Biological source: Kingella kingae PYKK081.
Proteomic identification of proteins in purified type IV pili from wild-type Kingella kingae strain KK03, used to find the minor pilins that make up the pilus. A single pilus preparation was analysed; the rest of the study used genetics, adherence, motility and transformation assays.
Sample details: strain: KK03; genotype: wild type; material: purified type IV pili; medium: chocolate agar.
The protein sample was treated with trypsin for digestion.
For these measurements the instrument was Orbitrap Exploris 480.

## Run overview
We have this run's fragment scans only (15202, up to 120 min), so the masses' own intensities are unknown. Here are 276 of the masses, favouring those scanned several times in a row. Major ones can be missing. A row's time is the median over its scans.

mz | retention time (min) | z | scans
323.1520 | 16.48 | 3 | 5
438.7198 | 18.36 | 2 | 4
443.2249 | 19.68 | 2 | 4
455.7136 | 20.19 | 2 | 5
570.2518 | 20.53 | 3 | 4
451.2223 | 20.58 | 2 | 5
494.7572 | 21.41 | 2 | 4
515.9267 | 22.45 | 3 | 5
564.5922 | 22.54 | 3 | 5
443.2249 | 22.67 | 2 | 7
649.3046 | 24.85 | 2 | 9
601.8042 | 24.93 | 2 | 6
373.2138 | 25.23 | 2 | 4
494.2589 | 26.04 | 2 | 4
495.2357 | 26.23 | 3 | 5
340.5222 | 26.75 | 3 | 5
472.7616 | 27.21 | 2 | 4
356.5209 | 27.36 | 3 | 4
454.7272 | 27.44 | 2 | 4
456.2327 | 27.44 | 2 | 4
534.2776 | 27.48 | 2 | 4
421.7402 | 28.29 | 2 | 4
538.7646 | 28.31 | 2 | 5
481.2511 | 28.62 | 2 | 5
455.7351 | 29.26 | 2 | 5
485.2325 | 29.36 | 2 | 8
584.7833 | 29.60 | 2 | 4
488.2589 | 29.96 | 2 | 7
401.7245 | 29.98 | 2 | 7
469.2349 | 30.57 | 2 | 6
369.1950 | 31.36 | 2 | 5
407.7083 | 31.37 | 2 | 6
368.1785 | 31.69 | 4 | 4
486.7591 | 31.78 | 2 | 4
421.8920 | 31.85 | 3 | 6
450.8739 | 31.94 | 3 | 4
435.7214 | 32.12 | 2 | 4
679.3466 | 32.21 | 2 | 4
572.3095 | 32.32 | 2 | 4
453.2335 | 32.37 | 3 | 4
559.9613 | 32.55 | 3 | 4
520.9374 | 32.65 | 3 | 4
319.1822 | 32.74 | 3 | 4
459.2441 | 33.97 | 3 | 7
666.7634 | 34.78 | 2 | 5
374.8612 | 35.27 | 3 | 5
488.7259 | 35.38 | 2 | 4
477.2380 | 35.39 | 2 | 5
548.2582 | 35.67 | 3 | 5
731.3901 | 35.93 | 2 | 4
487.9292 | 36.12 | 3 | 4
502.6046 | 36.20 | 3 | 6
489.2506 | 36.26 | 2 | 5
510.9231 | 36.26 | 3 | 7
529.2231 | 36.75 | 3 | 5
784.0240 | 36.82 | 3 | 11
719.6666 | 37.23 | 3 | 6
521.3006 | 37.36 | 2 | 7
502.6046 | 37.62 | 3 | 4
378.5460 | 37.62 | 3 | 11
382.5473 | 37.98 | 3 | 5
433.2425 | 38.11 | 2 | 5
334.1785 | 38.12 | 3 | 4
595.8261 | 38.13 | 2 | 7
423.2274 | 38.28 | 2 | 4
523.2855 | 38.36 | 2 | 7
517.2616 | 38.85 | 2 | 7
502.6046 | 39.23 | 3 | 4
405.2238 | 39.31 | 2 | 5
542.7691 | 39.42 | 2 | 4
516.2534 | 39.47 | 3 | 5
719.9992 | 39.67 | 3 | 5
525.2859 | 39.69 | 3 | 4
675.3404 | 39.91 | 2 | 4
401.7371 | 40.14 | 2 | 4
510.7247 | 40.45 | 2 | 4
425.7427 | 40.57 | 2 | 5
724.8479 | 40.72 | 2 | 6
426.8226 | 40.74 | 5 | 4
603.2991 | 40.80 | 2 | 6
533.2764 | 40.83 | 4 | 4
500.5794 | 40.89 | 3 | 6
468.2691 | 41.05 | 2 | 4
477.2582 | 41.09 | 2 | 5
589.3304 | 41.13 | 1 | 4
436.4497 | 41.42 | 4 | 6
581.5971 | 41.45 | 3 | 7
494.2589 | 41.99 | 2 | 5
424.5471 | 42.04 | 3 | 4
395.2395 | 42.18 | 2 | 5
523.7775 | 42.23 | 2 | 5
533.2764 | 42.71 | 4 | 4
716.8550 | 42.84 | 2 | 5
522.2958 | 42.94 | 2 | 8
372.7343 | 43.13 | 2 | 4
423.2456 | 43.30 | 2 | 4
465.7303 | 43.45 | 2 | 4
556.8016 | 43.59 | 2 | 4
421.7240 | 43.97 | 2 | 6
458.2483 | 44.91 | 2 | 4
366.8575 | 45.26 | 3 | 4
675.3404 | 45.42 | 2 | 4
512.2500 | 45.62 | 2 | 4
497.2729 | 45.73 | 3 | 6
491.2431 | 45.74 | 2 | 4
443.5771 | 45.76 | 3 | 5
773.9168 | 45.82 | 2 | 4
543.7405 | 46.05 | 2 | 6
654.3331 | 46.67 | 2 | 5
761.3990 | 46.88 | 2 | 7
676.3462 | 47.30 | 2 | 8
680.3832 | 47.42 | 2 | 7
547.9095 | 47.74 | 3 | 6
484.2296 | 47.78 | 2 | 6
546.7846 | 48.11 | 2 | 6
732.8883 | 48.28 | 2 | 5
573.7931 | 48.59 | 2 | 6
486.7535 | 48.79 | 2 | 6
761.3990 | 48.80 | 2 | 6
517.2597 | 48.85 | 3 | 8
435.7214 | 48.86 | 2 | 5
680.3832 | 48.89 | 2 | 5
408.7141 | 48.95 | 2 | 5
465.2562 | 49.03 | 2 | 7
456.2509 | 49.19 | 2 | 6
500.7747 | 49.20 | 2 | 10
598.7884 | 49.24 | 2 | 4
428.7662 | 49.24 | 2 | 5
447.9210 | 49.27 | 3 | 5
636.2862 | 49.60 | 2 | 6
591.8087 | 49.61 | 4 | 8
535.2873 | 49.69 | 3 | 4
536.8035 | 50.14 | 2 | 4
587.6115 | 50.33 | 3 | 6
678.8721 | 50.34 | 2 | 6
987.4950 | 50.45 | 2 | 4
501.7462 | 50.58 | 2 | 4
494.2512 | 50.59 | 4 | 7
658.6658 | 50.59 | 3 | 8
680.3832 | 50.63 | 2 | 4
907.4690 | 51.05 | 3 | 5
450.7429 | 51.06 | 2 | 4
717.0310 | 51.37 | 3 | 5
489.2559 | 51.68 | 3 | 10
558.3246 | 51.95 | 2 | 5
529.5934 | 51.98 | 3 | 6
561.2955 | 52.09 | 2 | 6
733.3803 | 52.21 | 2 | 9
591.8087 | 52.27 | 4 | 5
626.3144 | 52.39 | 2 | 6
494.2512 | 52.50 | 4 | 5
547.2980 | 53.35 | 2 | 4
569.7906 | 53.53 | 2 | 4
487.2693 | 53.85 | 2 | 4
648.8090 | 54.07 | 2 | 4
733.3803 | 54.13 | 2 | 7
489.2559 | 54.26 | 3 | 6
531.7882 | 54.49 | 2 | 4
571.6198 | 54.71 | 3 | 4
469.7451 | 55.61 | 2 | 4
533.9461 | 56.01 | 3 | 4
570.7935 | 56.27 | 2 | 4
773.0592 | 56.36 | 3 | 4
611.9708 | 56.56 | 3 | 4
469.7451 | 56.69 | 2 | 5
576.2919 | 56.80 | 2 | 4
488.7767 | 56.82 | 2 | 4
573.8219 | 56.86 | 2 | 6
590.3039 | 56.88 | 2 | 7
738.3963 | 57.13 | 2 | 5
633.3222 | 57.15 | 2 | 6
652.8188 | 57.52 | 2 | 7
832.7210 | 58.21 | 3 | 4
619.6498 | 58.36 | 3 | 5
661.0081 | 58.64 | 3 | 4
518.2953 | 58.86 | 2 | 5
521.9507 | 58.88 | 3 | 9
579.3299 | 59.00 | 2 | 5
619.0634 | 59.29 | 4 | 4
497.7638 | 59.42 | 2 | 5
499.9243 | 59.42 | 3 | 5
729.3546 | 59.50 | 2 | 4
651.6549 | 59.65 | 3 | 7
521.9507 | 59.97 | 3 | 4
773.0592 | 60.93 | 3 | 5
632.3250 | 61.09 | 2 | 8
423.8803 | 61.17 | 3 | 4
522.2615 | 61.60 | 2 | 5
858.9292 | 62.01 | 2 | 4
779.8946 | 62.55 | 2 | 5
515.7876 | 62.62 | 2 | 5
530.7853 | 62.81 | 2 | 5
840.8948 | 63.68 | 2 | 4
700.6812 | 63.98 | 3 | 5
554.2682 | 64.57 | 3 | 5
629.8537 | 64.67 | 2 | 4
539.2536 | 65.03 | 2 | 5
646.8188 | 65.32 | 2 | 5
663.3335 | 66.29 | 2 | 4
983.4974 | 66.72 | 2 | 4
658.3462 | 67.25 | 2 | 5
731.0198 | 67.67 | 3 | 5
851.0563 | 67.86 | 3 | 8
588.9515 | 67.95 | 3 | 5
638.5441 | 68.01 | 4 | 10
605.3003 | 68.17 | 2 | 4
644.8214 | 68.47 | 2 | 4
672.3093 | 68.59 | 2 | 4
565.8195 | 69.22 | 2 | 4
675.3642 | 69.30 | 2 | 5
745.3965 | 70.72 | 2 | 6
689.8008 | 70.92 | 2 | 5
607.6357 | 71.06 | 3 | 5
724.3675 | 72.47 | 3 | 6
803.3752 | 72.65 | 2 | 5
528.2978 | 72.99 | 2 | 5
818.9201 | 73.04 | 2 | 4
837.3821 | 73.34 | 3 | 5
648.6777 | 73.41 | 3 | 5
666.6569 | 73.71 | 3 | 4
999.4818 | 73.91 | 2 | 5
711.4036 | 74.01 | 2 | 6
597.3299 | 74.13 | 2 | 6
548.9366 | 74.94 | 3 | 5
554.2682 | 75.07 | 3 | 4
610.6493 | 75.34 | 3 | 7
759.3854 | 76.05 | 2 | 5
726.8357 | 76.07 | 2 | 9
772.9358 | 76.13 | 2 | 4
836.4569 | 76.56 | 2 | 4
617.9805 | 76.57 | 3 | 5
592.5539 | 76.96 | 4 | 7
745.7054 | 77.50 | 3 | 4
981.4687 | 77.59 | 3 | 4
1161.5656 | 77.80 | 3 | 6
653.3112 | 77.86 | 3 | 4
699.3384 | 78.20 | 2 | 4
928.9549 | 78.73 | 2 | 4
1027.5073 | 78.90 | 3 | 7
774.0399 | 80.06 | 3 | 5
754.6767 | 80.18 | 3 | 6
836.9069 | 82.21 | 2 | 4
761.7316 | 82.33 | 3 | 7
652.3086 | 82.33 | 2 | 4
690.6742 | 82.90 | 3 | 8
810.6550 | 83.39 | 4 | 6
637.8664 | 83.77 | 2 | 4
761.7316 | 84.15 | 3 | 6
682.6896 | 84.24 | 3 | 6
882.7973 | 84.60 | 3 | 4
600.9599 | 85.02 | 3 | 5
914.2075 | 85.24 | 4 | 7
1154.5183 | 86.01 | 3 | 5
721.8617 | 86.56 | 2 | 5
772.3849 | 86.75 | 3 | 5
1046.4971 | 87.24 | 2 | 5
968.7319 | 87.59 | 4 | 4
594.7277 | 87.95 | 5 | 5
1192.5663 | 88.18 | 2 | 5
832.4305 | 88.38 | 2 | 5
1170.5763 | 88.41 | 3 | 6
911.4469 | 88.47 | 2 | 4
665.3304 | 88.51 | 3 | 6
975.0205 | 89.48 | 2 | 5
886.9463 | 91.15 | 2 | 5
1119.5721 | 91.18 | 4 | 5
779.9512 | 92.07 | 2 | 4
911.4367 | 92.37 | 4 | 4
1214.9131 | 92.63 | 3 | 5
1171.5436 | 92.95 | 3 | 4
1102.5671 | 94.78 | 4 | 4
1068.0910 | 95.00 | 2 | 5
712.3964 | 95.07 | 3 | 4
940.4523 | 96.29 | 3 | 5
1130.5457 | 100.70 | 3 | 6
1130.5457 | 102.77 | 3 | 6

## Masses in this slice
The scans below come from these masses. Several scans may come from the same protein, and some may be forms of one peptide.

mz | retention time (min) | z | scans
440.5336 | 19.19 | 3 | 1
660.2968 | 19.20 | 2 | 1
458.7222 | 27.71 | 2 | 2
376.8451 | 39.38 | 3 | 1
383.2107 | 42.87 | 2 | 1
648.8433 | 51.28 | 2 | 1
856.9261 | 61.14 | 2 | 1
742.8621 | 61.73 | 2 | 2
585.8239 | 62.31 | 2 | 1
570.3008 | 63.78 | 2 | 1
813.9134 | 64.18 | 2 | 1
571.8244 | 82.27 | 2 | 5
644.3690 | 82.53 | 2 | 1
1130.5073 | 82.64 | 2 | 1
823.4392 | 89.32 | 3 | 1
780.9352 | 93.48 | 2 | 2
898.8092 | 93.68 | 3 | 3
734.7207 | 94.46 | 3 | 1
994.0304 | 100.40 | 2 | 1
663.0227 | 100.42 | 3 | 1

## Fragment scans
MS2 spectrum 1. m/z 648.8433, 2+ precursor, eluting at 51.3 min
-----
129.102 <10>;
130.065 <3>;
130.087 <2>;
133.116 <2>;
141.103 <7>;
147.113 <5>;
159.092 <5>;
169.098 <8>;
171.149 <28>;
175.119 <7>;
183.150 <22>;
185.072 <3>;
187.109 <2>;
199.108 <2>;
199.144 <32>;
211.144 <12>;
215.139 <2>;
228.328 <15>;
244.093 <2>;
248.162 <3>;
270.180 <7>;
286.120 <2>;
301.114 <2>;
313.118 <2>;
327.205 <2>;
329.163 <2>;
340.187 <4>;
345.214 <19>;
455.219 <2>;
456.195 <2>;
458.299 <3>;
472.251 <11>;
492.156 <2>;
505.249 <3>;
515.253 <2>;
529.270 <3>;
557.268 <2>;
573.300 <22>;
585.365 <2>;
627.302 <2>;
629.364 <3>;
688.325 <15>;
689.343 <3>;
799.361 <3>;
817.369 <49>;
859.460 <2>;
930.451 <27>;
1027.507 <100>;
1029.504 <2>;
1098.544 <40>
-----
Assignment: VVAPIEDTPAER
Match confidence: very strong, 99%
Ion assignments: 141.103 -> int AP-28, 169.098 -> int AP, 171.149 -> a2, 175.119 -> y1, 183.150 -> int PI-28, 199.108 -> int TP, 199.144 -> b2, 211.144 -> int PI, 270.180 -> b3, 340.187 -> int PIE, 472.251 -> y4, 505.249 -> y9-18(2+), 573.300 -> y5, 688.325 -> y6, 799.361 -> y7-18, 817.369 -> y7, 930.451 -> y8, 1027.507 -> y9, 1098.544 -> y10

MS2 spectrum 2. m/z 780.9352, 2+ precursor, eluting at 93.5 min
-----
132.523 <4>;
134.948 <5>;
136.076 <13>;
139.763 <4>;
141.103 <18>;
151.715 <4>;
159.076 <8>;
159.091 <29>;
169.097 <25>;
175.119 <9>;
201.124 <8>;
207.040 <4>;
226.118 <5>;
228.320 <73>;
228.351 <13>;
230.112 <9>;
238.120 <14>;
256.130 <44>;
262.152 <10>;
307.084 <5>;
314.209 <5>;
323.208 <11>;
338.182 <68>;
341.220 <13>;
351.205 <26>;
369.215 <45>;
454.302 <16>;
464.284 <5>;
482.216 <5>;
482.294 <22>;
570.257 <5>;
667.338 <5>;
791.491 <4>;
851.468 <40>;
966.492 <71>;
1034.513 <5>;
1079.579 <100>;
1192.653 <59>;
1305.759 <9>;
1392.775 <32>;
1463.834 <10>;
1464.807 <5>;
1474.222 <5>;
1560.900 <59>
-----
Assignment: PASLLIDALTLDYR
Match confidence: very strong, 99%
Ion assignments: 136.076 -> imm. Y, 141.103 -> a2, 159.076 -> int AS, 169.097 -> b2, 175.119 -> y1, 201.124 -> int SL, 238.120 -> b3-18, 256.130 -> b3, 314.209 -> int SLL, 338.182 -> y2, 341.220 -> a4, 351.205 -> b4-18, 369.215 -> b4, 454.302 -> a5, 464.284 -> b5-18, 482.294 -> b5, 667.338 -> y5, 851.468 -> y7, 966.492 -> y8, 1079.579 -> y9, 1192.653 -> y10, 1305.759 -> y11, 1392.775 -> y12, 1463.834 -> y13

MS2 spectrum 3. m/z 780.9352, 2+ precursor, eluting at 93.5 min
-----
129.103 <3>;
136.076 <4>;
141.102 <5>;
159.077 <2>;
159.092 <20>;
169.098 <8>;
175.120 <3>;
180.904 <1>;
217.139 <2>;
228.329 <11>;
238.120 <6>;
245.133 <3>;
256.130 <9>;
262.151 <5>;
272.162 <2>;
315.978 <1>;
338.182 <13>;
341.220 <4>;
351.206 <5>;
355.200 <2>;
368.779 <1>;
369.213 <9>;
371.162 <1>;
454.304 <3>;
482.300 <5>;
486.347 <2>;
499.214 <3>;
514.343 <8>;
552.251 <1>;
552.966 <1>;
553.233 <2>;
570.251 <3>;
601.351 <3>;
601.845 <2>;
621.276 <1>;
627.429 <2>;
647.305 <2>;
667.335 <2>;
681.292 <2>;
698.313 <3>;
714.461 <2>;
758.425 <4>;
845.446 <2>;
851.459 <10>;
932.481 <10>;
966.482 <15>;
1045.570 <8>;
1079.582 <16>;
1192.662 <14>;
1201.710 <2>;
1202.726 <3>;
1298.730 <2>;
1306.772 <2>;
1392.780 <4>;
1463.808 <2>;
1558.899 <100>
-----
Same precursor as scan 2 and at about the same time. Shared peaks include scan 2's y2, y5, y7, y8, y9, y10, y12 and y13.
Assignment: PASLLIDALTLDYR
Match confidence: very strong, 99%
Ion assignments: 136.076 -> imm. Y, 141.102 -> a2, 169.098 -> b2, 175.120 -> y1, 238.120 -> b3-18, 256.130 -> b3, 272.162 -> int ASL, 338.182 -> y2, 341.220 -> a4, 351.206 -> b4-18, 369.213 -> b4, 454.304 -> a5, 482.300 -> b5, 667.335 -> y5, 851.459 -> y7, 966.482 -> y8, 1079.582 -> y9, 1192.662 -> y10, 1392.780 -> y12, 1463.808 -> y13

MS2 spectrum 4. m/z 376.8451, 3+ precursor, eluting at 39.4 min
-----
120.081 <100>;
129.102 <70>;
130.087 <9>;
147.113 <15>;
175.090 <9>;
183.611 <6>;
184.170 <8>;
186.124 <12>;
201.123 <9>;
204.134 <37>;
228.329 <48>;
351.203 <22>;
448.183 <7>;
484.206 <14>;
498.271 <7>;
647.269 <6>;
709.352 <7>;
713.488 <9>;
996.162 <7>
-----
Assignment: EKEDEFFGK
Match confidence: very strong, 99%
Ion assignments: 120.081 -> imm. F, 129.102 -> y1-18, 130.087 -> y1-17, 147.113 -> y1, 186.124 -> y2-18, 204.134 -> y2, 351.203 -> y3, 484.206 -> b4-18, 498.271 -> y4

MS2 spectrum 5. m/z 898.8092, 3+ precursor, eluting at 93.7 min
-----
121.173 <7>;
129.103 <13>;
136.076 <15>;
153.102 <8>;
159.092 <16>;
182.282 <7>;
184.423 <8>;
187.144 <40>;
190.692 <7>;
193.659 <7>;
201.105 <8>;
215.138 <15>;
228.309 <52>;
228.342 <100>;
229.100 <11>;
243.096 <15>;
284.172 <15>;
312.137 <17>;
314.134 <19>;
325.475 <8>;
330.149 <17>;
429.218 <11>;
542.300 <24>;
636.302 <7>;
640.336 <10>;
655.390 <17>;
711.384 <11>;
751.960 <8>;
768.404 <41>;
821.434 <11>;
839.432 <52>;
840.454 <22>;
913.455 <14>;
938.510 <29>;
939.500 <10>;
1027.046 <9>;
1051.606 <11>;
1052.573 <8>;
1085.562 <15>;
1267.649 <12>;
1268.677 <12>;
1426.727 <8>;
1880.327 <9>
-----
Assignment: TIPMTVLINAGSASASEIVAGALQDHK
Match confidence: strong, 90%
Ion assignments: 129.103 -> y1-18, 187.144 -> a2, 215.138 -> b2, 284.172 -> y2, 312.137 -> int PMT-18, 330.149 -> int PMT, 429.218 -> int PMTV, 542.300 -> int PMTVL, 640.336 -> y5, 655.390 -> int PMTVLI, 711.384 -> y6, 768.404 -> y7, 821.434 -> y8-18, 839.432 -> y8, 913.455 -> y19(2+), 938.510 -> y9, 1051.606 -> y10, 1267.649 -> y12

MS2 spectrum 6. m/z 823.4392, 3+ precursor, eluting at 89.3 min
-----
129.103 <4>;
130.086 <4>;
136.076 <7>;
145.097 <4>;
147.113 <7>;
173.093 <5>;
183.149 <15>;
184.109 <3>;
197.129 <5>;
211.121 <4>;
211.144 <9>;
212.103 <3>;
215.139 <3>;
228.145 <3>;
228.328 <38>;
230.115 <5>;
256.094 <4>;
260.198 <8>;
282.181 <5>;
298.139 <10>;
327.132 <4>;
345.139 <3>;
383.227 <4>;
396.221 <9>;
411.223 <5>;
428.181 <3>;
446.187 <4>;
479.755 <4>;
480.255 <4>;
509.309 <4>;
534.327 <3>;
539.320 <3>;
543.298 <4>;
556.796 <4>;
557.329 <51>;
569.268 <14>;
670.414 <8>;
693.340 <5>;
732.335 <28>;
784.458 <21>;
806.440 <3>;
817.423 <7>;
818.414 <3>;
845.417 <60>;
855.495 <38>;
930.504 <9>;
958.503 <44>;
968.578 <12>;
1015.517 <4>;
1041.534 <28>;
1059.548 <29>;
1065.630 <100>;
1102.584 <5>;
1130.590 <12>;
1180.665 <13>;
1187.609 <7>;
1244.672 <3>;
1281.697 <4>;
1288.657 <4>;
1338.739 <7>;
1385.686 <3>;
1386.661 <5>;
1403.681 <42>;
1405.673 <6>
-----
Assignment: ARPEDYLLTAGTDPLANLPAEIK
Match confidence: very strong, 99%
Ion assignments: 129.103 -> y1-18, 130.086 -> y1-17, 136.076 -> imm. Y, 145.097 -> int TA-28, 147.113 -> y1, 173.093 -> int TA, 183.149 -> int PL-28, 197.129 -> int LT-18, 211.121 -> b2-17, 211.144 -> int PL, 212.103 -> int TAG-18, 215.139 -> int LT, 228.145 -> b2, 230.115 -> int TAG, 260.198 -> y2, 282.181 -> int PLA, 298.139 -> int PAE, 345.139 -> int AGTD, 411.223 -> int LPAE, 479.755 -> b8(2+), 480.255 -> b8(2+) 13C, 509.309 -> int PLANL, 539.320 -> y5-18, 556.796 -> b10-18(2+), 557.329 -> y5, 569.268 -> b5, 670.414 -> y6, 693.340 -> b13-18(2+), 732.335 -> b6, 784.458 -> y7, 817.423 -> a7, 845.417 -> b7, 855.495 -> y8, 930.504 -> a8, 958.503 -> b8, 968.578 -> y9, 1041.534 -> b9-18, 1059.548 -> b9, 1065.630 -> y10, 1130.590 -> b10, 1180.665 -> y11, 1187.609 -> b11, 1281.697 -> y12, 1288.657 -> b12, 1338.739 -> y13, 1385.686 -> b13-18, 1386.661 -> b13-17, 1403.681 -> b13

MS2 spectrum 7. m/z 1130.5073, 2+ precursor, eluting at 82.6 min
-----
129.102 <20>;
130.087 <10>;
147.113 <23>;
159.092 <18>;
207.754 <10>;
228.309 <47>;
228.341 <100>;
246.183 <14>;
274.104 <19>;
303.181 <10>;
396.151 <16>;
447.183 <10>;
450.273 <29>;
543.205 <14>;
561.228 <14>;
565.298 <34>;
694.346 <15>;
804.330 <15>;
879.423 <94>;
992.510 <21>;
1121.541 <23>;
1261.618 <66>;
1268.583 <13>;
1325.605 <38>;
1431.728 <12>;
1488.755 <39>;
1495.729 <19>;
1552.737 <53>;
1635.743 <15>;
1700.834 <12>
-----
Assignment: EGTSGEFGGLGM[Oxidation]EIGQEDGFVK
Match confidence: very strong, 99%
Ion assignments: 129.102 -> y1-18, 130.087 -> y1-17, 147.113 -> y1, 246.183 -> y2, 274.104 -> int SGE, 450.273 -> y4, 543.205 -> b6-18, 565.298 -> y5, 694.346 -> y6, 804.330 -> b9-18, 879.423 -> y8, 992.510 -> y9, 1121.541 -> y10, 1261.618 -> y12-64, 1268.583 -> y11, 1325.605 -> y12, 1495.729 -> y14, 1552.737 -> y15

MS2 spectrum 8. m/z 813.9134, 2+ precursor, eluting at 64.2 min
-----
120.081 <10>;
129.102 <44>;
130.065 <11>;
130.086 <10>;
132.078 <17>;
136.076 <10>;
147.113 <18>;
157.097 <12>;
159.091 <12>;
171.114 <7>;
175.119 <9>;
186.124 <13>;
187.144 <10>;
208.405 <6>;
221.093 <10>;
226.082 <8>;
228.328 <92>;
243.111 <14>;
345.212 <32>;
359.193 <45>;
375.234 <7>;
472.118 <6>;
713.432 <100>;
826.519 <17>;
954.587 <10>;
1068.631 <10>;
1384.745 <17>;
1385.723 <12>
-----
Assignment: NQSNDNQLPLQSLR
Match confidence: very strong, 99%
Ion assignments: 175.119 -> y1, 226.082 -> b2-17, 243.111 -> b2, 375.234 -> y3, 713.432 -> y6, 826.519 -> y7, 954.587 -> y8, 1068.631 -> y9, 1384.745 -> y12

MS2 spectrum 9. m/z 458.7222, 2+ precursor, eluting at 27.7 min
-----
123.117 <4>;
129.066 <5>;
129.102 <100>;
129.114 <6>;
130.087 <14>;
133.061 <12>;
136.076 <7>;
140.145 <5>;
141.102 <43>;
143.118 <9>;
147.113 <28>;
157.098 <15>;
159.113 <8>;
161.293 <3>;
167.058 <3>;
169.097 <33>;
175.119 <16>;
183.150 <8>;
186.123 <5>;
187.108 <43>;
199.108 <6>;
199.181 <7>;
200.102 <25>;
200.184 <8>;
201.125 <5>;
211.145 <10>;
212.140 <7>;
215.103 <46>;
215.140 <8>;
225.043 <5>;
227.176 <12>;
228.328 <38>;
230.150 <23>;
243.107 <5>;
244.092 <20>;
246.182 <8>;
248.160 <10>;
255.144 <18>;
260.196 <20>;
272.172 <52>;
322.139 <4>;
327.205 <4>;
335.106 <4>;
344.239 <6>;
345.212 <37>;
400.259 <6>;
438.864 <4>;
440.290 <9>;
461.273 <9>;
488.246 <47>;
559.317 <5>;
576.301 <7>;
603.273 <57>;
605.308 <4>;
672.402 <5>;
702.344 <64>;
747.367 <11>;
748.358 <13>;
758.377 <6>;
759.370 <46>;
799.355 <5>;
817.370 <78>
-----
Assignment: VDVDSEPR
Match confidence: very strong, 99%
Ion assignments: 129.114 -> imm. R, 175.119 -> y1, 187.108 -> a2, 215.103 -> b2, 255.144 -> y2-17, 272.172 -> y2, 488.246 -> y4, 603.273 -> y5, 702.344 -> y6, 799.355 -> y7-18, 817.370 -> y7

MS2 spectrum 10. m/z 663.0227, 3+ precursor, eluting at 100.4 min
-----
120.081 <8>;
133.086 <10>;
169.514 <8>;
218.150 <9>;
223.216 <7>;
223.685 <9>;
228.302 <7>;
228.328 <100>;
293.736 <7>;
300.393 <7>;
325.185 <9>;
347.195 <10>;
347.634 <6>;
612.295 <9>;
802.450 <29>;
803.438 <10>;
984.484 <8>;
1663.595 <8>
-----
Assignment: TADPNLAFELIGLWVEAK
Match confidence: weak, 60%
Lower-ranked matches: something unlisted (weak, 40%)
Ion assignments: 120.081 -> imm. F, 218.150 -> y2, 325.185 -> int PNL, 347.195 -> y3, 612.295 -> b6, 802.450 -> y7

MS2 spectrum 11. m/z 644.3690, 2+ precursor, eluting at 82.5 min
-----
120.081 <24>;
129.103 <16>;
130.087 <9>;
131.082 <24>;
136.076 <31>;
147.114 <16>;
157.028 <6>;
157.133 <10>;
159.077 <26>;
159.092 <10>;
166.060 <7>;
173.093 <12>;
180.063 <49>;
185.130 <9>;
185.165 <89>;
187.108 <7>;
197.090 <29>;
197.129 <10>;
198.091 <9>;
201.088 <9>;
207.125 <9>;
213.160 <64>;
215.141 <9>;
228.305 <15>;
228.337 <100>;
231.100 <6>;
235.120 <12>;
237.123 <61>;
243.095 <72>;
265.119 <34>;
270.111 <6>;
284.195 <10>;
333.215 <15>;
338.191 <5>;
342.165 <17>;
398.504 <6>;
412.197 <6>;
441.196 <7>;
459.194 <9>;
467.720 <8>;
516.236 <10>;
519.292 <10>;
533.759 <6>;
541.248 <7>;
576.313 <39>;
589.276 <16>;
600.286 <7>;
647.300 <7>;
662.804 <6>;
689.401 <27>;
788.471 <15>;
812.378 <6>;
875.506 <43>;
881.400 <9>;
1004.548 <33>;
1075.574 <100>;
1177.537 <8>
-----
Assignment: VLAESVLGWSVK
Match confidence: very strong, 99%
Ion assignments: 129.103 -> y1-18, 130.087 -> y1-17, 147.114 -> y1, 159.092 -> imm. W, 185.165 -> a2, 213.160 -> b2, 284.195 -> b3, 333.215 -> y3, 519.292 -> y4, 576.313 -> y5, 689.401 -> y6, 788.471 -> y7, 875.506 -> y8, 1004.548 -> y9, 1075.574 -> y10

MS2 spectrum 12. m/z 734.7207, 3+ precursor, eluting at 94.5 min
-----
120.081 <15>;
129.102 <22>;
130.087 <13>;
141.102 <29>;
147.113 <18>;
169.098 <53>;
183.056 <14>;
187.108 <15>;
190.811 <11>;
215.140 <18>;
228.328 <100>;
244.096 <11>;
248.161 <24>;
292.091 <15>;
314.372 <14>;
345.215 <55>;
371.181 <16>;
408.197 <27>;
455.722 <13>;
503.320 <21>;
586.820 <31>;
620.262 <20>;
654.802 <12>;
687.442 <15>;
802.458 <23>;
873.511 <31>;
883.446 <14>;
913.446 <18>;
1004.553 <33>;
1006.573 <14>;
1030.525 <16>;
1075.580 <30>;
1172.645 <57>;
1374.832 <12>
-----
Assignment: ISQFQEPTVPAMADAIAALTK
Match confidence: strong, 90%
Ion assignments: 120.081 -> imm. F, 129.102 -> y1-18, 130.087 -> y1-17, 141.102 -> int PA-28, 147.113 -> y1, 169.098 -> int PA, 215.140 -> int LT, 248.161 -> y2, 503.320 -> y5, 586.820 -> y12(2+), 687.442 -> y7, 802.458 -> y8, 873.511 -> y9, 913.446 -> b8-18, 1004.553 -> y10, 1030.525 -> b9, 1075.580 -> y11, 1172.645 -> y12

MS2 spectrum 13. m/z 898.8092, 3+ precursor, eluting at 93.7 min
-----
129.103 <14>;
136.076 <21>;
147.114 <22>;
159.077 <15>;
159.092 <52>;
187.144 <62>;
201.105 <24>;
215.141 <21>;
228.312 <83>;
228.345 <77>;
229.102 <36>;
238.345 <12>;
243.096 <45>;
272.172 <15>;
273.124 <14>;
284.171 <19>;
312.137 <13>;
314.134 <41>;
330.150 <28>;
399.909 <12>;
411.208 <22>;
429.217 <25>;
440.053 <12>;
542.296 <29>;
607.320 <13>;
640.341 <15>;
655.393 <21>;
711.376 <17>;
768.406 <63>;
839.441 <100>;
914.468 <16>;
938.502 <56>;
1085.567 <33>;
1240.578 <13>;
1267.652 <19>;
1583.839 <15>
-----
The same precursor as scan 5 and at about the same time. Shared peaks include that scan's b2, y2, y5, y6, y7, y8, y9 and y12.
Assignment: TIPMTVLINAGSASASEIVAGALQDHK
Match confidence: strong, 90%
Ion assignments: 129.103 -> y1-18, 147.114 -> y1, 187.144 -> a2, 215.141 -> b2, 284.171 -> y2, 312.137 -> int PMT-18, 330.150 -> int PMT, 429.217 -> int PMTV, 640.341 -> y5, 711.376 -> y6, 768.406 -> y7, 839.441 -> y8, 938.502 -> y9, 1267.652 -> y12

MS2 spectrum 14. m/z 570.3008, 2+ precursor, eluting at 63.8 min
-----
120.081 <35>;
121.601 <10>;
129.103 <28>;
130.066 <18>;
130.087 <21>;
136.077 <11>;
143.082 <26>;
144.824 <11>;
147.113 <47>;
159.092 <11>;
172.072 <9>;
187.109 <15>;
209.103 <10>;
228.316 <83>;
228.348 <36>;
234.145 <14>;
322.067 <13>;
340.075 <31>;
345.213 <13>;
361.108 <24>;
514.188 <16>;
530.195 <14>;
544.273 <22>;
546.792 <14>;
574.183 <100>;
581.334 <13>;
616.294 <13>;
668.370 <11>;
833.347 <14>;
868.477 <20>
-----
Assignment: AAESLSAYLSK
Match confidence: very strong, 99%
Ion assignments: 129.103 -> y1-18, 130.087 -> y1-17, 136.077 -> imm. Y, 143.082 -> b2, 147.113 -> y1, 234.145 -> y2, 581.334 -> y5, 868.477 -> y8

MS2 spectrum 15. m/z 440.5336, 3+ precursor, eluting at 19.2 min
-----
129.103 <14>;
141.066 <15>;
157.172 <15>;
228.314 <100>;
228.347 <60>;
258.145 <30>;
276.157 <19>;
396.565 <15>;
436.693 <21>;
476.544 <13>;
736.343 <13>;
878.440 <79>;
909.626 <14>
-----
Assignment: ANYVHNETDEK
Match confidence: weak, 60%
Lower-ranked matches: something unlisted (weak, 40%)
Ion assignments: 129.103 -> y1-18, 258.145 -> y2-18, 276.157 -> y2, 436.693 -> y7(2+)

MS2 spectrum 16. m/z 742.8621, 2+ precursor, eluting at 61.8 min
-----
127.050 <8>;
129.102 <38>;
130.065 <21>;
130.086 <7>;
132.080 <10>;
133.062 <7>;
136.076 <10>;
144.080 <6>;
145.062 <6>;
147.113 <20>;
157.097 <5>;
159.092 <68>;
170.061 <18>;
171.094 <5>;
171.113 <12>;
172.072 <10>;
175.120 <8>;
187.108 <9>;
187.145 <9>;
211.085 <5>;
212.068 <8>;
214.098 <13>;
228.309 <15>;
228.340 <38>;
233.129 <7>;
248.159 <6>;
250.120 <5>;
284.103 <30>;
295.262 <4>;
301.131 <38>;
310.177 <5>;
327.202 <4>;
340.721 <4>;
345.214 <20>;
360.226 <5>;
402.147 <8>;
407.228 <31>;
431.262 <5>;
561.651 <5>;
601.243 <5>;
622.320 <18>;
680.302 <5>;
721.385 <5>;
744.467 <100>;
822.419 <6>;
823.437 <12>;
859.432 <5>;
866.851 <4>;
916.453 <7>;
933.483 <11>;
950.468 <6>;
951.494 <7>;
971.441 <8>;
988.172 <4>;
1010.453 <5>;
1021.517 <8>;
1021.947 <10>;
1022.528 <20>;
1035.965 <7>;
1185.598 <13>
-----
Assignment: WNYAQTVSQPYK
Match confidence: very strong, 99%
Ion assignments: 129.102 -> y1-18, 130.086 -> y1-17, 136.076 -> imm. Y, 147.113 -> y1, 159.092 -> imm. W, 284.103 -> b2-17, 301.131 -> b2, 310.177 -> y2, 407.228 -> y3, 622.320 -> y5, 721.385 -> y6, 933.483 -> y8-17, 1021.517 -> y9

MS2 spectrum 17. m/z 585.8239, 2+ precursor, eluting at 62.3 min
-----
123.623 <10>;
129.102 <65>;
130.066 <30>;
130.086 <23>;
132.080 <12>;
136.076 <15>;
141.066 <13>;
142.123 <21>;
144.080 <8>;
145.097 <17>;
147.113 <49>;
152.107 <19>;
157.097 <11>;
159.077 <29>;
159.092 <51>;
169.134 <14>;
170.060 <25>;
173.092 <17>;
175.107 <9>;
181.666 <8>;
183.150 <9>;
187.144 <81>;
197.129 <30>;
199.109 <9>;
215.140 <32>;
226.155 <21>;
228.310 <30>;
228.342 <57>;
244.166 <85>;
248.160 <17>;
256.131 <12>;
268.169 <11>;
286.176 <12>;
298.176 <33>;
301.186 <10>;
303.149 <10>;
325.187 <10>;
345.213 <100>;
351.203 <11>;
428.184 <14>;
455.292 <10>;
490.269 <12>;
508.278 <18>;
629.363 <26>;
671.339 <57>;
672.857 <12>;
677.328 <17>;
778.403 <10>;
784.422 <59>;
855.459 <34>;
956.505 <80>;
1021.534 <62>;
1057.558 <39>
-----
Assignment: LTTALYYTPK
Match confidence: very strong, 99%
Ion assignments: 129.102 -> y1-18, 130.086 -> y1-17, 136.076 -> imm. Y, 145.097 -> int TA-28, 147.113 -> y1, 173.092 -> int TA, 187.144 -> a2, 197.129 -> b2-18, 199.109 -> int TP, 215.140 -> b2, 226.155 -> y2-18, 244.166 -> y2, 286.176 -> int TAL, 298.176 -> b3-18, 345.213 -> y3, 428.184 -> int YYT, 490.269 -> y4-18, 508.278 -> y4, 671.339 -> y5, 784.422 -> y6, 855.459 -> y7, 956.505 -> y8, 1057.558 -> y9

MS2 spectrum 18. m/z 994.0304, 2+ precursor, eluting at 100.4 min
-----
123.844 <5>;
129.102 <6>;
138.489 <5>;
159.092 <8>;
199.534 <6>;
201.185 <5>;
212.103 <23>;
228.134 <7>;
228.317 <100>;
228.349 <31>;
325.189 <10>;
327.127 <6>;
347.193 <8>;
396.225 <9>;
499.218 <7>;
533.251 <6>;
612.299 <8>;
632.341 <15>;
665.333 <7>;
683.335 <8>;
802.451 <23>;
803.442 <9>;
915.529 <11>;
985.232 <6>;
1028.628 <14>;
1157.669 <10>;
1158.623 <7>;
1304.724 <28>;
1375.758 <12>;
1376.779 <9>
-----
Assignment: TADPNLAFELIGLWVEAK
Match confidence: very strong, 99%
Ion assignments: 129.102 -> y1-18, 159.092 -> imm. W, 325.189 -> int PNL, 327.127 -> int DPN, 347.193 -> y3, 396.225 -> int PNLA, 499.218 -> b5, 612.299 -> b6, 632.341 -> y5, 665.333 -> b7-18, 683.335 -> b7, 802.451 -> y7, 915.529 -> y8, 1028.628 -> y9, 1157.669 -> y10, 1304.724 -> y11, 1375.758 -> y12

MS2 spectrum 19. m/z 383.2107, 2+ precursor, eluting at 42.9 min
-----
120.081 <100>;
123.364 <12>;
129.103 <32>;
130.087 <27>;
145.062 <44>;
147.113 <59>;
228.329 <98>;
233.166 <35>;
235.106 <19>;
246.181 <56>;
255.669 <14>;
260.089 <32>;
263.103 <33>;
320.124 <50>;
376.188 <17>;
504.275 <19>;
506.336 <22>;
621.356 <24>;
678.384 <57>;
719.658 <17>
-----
Assignment: SGDFIVK
Match confidence: very strong, 99%
Ion assignments: 120.081 -> imm. F, 129.103 -> y1-18, 130.087 -> y1-17, 145.062 -> b2, 147.113 -> y1, 246.181 -> y2, 260.089 -> b3, 263.103 -> int DF, 320.124 -> int GDF, 376.188 -> int DFI, 506.336 -> y4, 678.384 -> y6

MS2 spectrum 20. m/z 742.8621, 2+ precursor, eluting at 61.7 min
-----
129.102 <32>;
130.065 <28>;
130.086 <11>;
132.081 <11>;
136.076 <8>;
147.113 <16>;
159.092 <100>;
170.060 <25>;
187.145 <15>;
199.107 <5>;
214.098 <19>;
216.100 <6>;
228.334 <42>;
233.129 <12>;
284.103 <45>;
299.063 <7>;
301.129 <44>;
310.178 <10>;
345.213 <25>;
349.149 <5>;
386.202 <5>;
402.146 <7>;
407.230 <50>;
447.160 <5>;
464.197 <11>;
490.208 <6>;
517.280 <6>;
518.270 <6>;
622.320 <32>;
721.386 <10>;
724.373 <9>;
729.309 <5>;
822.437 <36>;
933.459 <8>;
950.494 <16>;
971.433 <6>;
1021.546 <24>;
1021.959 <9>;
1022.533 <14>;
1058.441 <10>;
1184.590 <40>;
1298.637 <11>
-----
Same precursor as scan 16 and at about the same time. Recurring here: scan 16's b2, y1, y2, y3, y5 and y6.
Assignment: WNYAQTVSQPYK
Match confidence: very strong, 99%
Ion assignments: 129.102 -> y1-18, 130.086 -> y1-17, 136.076 -> imm. Y, 147.113 -> y1, 159.092 -> imm. W, 216.100 -> int SQ, 284.103 -> b2-17, 301.129 -> b2, 310.178 -> y2, 349.149 -> int NYA, 407.230 -> y3, 447.160 -> b3-17, 464.197 -> b3, 517.280 -> y4-18, 518.270 -> y4-17, 622.320 -> y5, 721.386 -> y6, 822.437 -> y7, 933.459 -> y8-17, 950.494 -> y8, 1021.546 -> y9, 1184.590 -> y10, 1298.637 -> y11

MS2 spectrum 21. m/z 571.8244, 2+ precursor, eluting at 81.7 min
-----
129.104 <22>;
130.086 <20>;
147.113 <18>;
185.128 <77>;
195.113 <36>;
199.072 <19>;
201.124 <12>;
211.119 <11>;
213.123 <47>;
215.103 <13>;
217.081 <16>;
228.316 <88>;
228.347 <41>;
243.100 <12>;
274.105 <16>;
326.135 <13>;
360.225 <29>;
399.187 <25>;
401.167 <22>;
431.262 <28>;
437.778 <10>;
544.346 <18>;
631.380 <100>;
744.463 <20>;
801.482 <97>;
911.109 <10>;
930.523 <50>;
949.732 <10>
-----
Assignment: unknown

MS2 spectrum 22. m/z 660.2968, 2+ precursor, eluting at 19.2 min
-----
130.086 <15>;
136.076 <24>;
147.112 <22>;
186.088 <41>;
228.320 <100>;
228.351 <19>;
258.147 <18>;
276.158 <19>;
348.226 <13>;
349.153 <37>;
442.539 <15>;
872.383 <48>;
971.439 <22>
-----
Assignment: ANYVHNETDEK
Match confidence: very strong, 99%
Ion assignments: 130.086 -> y1-17, 136.076 -> imm. Y, 147.112 -> y1, 186.088 -> b2, 258.147 -> y2-18, 276.158 -> y2, 349.153 -> b3, 872.383 -> y7, 971.439 -> y8

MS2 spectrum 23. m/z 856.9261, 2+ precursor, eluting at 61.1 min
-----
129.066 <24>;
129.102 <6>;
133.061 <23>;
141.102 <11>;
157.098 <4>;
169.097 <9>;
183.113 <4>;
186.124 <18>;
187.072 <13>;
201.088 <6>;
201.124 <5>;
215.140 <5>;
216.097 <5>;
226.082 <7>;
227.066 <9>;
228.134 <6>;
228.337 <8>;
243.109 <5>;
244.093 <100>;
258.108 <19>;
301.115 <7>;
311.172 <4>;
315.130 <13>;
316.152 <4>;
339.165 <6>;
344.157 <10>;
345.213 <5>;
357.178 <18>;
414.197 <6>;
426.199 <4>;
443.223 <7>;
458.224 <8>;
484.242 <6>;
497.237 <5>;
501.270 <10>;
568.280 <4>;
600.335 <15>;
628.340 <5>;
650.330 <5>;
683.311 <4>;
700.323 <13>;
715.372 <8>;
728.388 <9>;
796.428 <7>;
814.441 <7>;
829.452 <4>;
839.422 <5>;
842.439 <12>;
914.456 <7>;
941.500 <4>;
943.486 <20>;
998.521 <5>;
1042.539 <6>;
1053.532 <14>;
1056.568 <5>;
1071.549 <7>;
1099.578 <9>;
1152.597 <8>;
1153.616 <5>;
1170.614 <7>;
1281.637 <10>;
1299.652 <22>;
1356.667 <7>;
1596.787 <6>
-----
Assignment: not identified

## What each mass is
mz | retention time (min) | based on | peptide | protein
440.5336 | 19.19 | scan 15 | ANYVHNETDEK (uncertain) | Probable CtpA-like serine protease (A0AAX2J071), if the peptide is right
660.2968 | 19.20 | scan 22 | ANYVHNETDEK | Probable CtpA-like serine protease (A0AAX2J071)
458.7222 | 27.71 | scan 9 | VDVDSEPR | 23S rRNA methyltransferase (A0AAX2J1T5)
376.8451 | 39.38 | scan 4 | EKEDEFFGK | dsbD
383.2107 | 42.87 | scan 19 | SGDFIVK | Probable CtpA-like serine protease (A0AAX2J071)
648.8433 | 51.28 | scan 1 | VVAPIEDTPAER | Probable CtpA-like serine protease (A0AAX2J071)
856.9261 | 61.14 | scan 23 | unassigned | -
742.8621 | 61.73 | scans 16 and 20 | WNYAQTVSQPYK | dsbD
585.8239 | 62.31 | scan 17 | LTTALYYTPK | Probable CtpA-like serine protease (A0AAX2J071)
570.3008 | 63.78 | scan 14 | AAESLSAYLSK | 23S rRNA methyltransferase (A0AAX2J1T5)
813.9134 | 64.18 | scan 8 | NQSNDNQLPLQSLR | Probable CtpA-like serine protease (A0AAX2J071)
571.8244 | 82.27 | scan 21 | unassigned | -
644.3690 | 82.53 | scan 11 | VLAESVLGWSVK | 23S rRNA methyltransferase (A0AAX2J1T5)
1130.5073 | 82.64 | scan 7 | EGTSGEFGGLGM[Oxidation]EIGQEDGFVK | Probable CtpA-like serine protease (A0AAX2J071)
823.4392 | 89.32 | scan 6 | ARPEDYLLTAGTDPLANLPAEIK | Probable CtpA-like serine protease (A0AAX2J071)
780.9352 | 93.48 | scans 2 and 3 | PASLLIDALTLDYR | 23S rRNA methyltransferase (A0AAX2J1T5)
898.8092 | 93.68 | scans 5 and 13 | TIPMTVLINAGSASASEIVAGALQDHK | Probable CtpA-like serine protease (A0AAX2J071)
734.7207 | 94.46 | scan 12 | ISQFQEPTVPAMADAIAALTK | Probable CtpA-like serine protease (A0AAX2J071)
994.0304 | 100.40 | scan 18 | TADPNLAFELIGLWVEAK | 23S rRNA methyltransferase (A0AAX2J1T5)
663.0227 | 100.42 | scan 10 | TADPNLAFELIGLWVEAK (uncertain) | 23S rRNA methyltransferase (A0AAX2J1T5), if the peptide is right

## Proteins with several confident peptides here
- Scans 1, 5, 6, 7, 8, 12, 13, 17, 19 and 22: 9 peptides of Probable CtpA-like serine protease (NCTC10529_00099, A0AAX2J071). These scans cover residues 34-47, 58-68, 98-131, 136-142, 209-229, 283-332 and 361-370 of its 490 residues. Scan 15 may belong here too.
- Scans 2, 3, 9, 11, 14 and 18: 5 peptides of 23S rRNA methyltransferase (NCTC10529_00275, A0AAX2J1T5). These scans cover residues 107-117, 120-137, 177-188, 286-299 and 381-388 of its 480 residues. Scan 10 may belong here too.
- Scans 4, 16 and 20: 2 peptides of Thiol:disulfide interchange protein DsbD (dsbD, A0AAX2J2L0). These scans cover residues 82-90 and 102-113 of its 608 residues.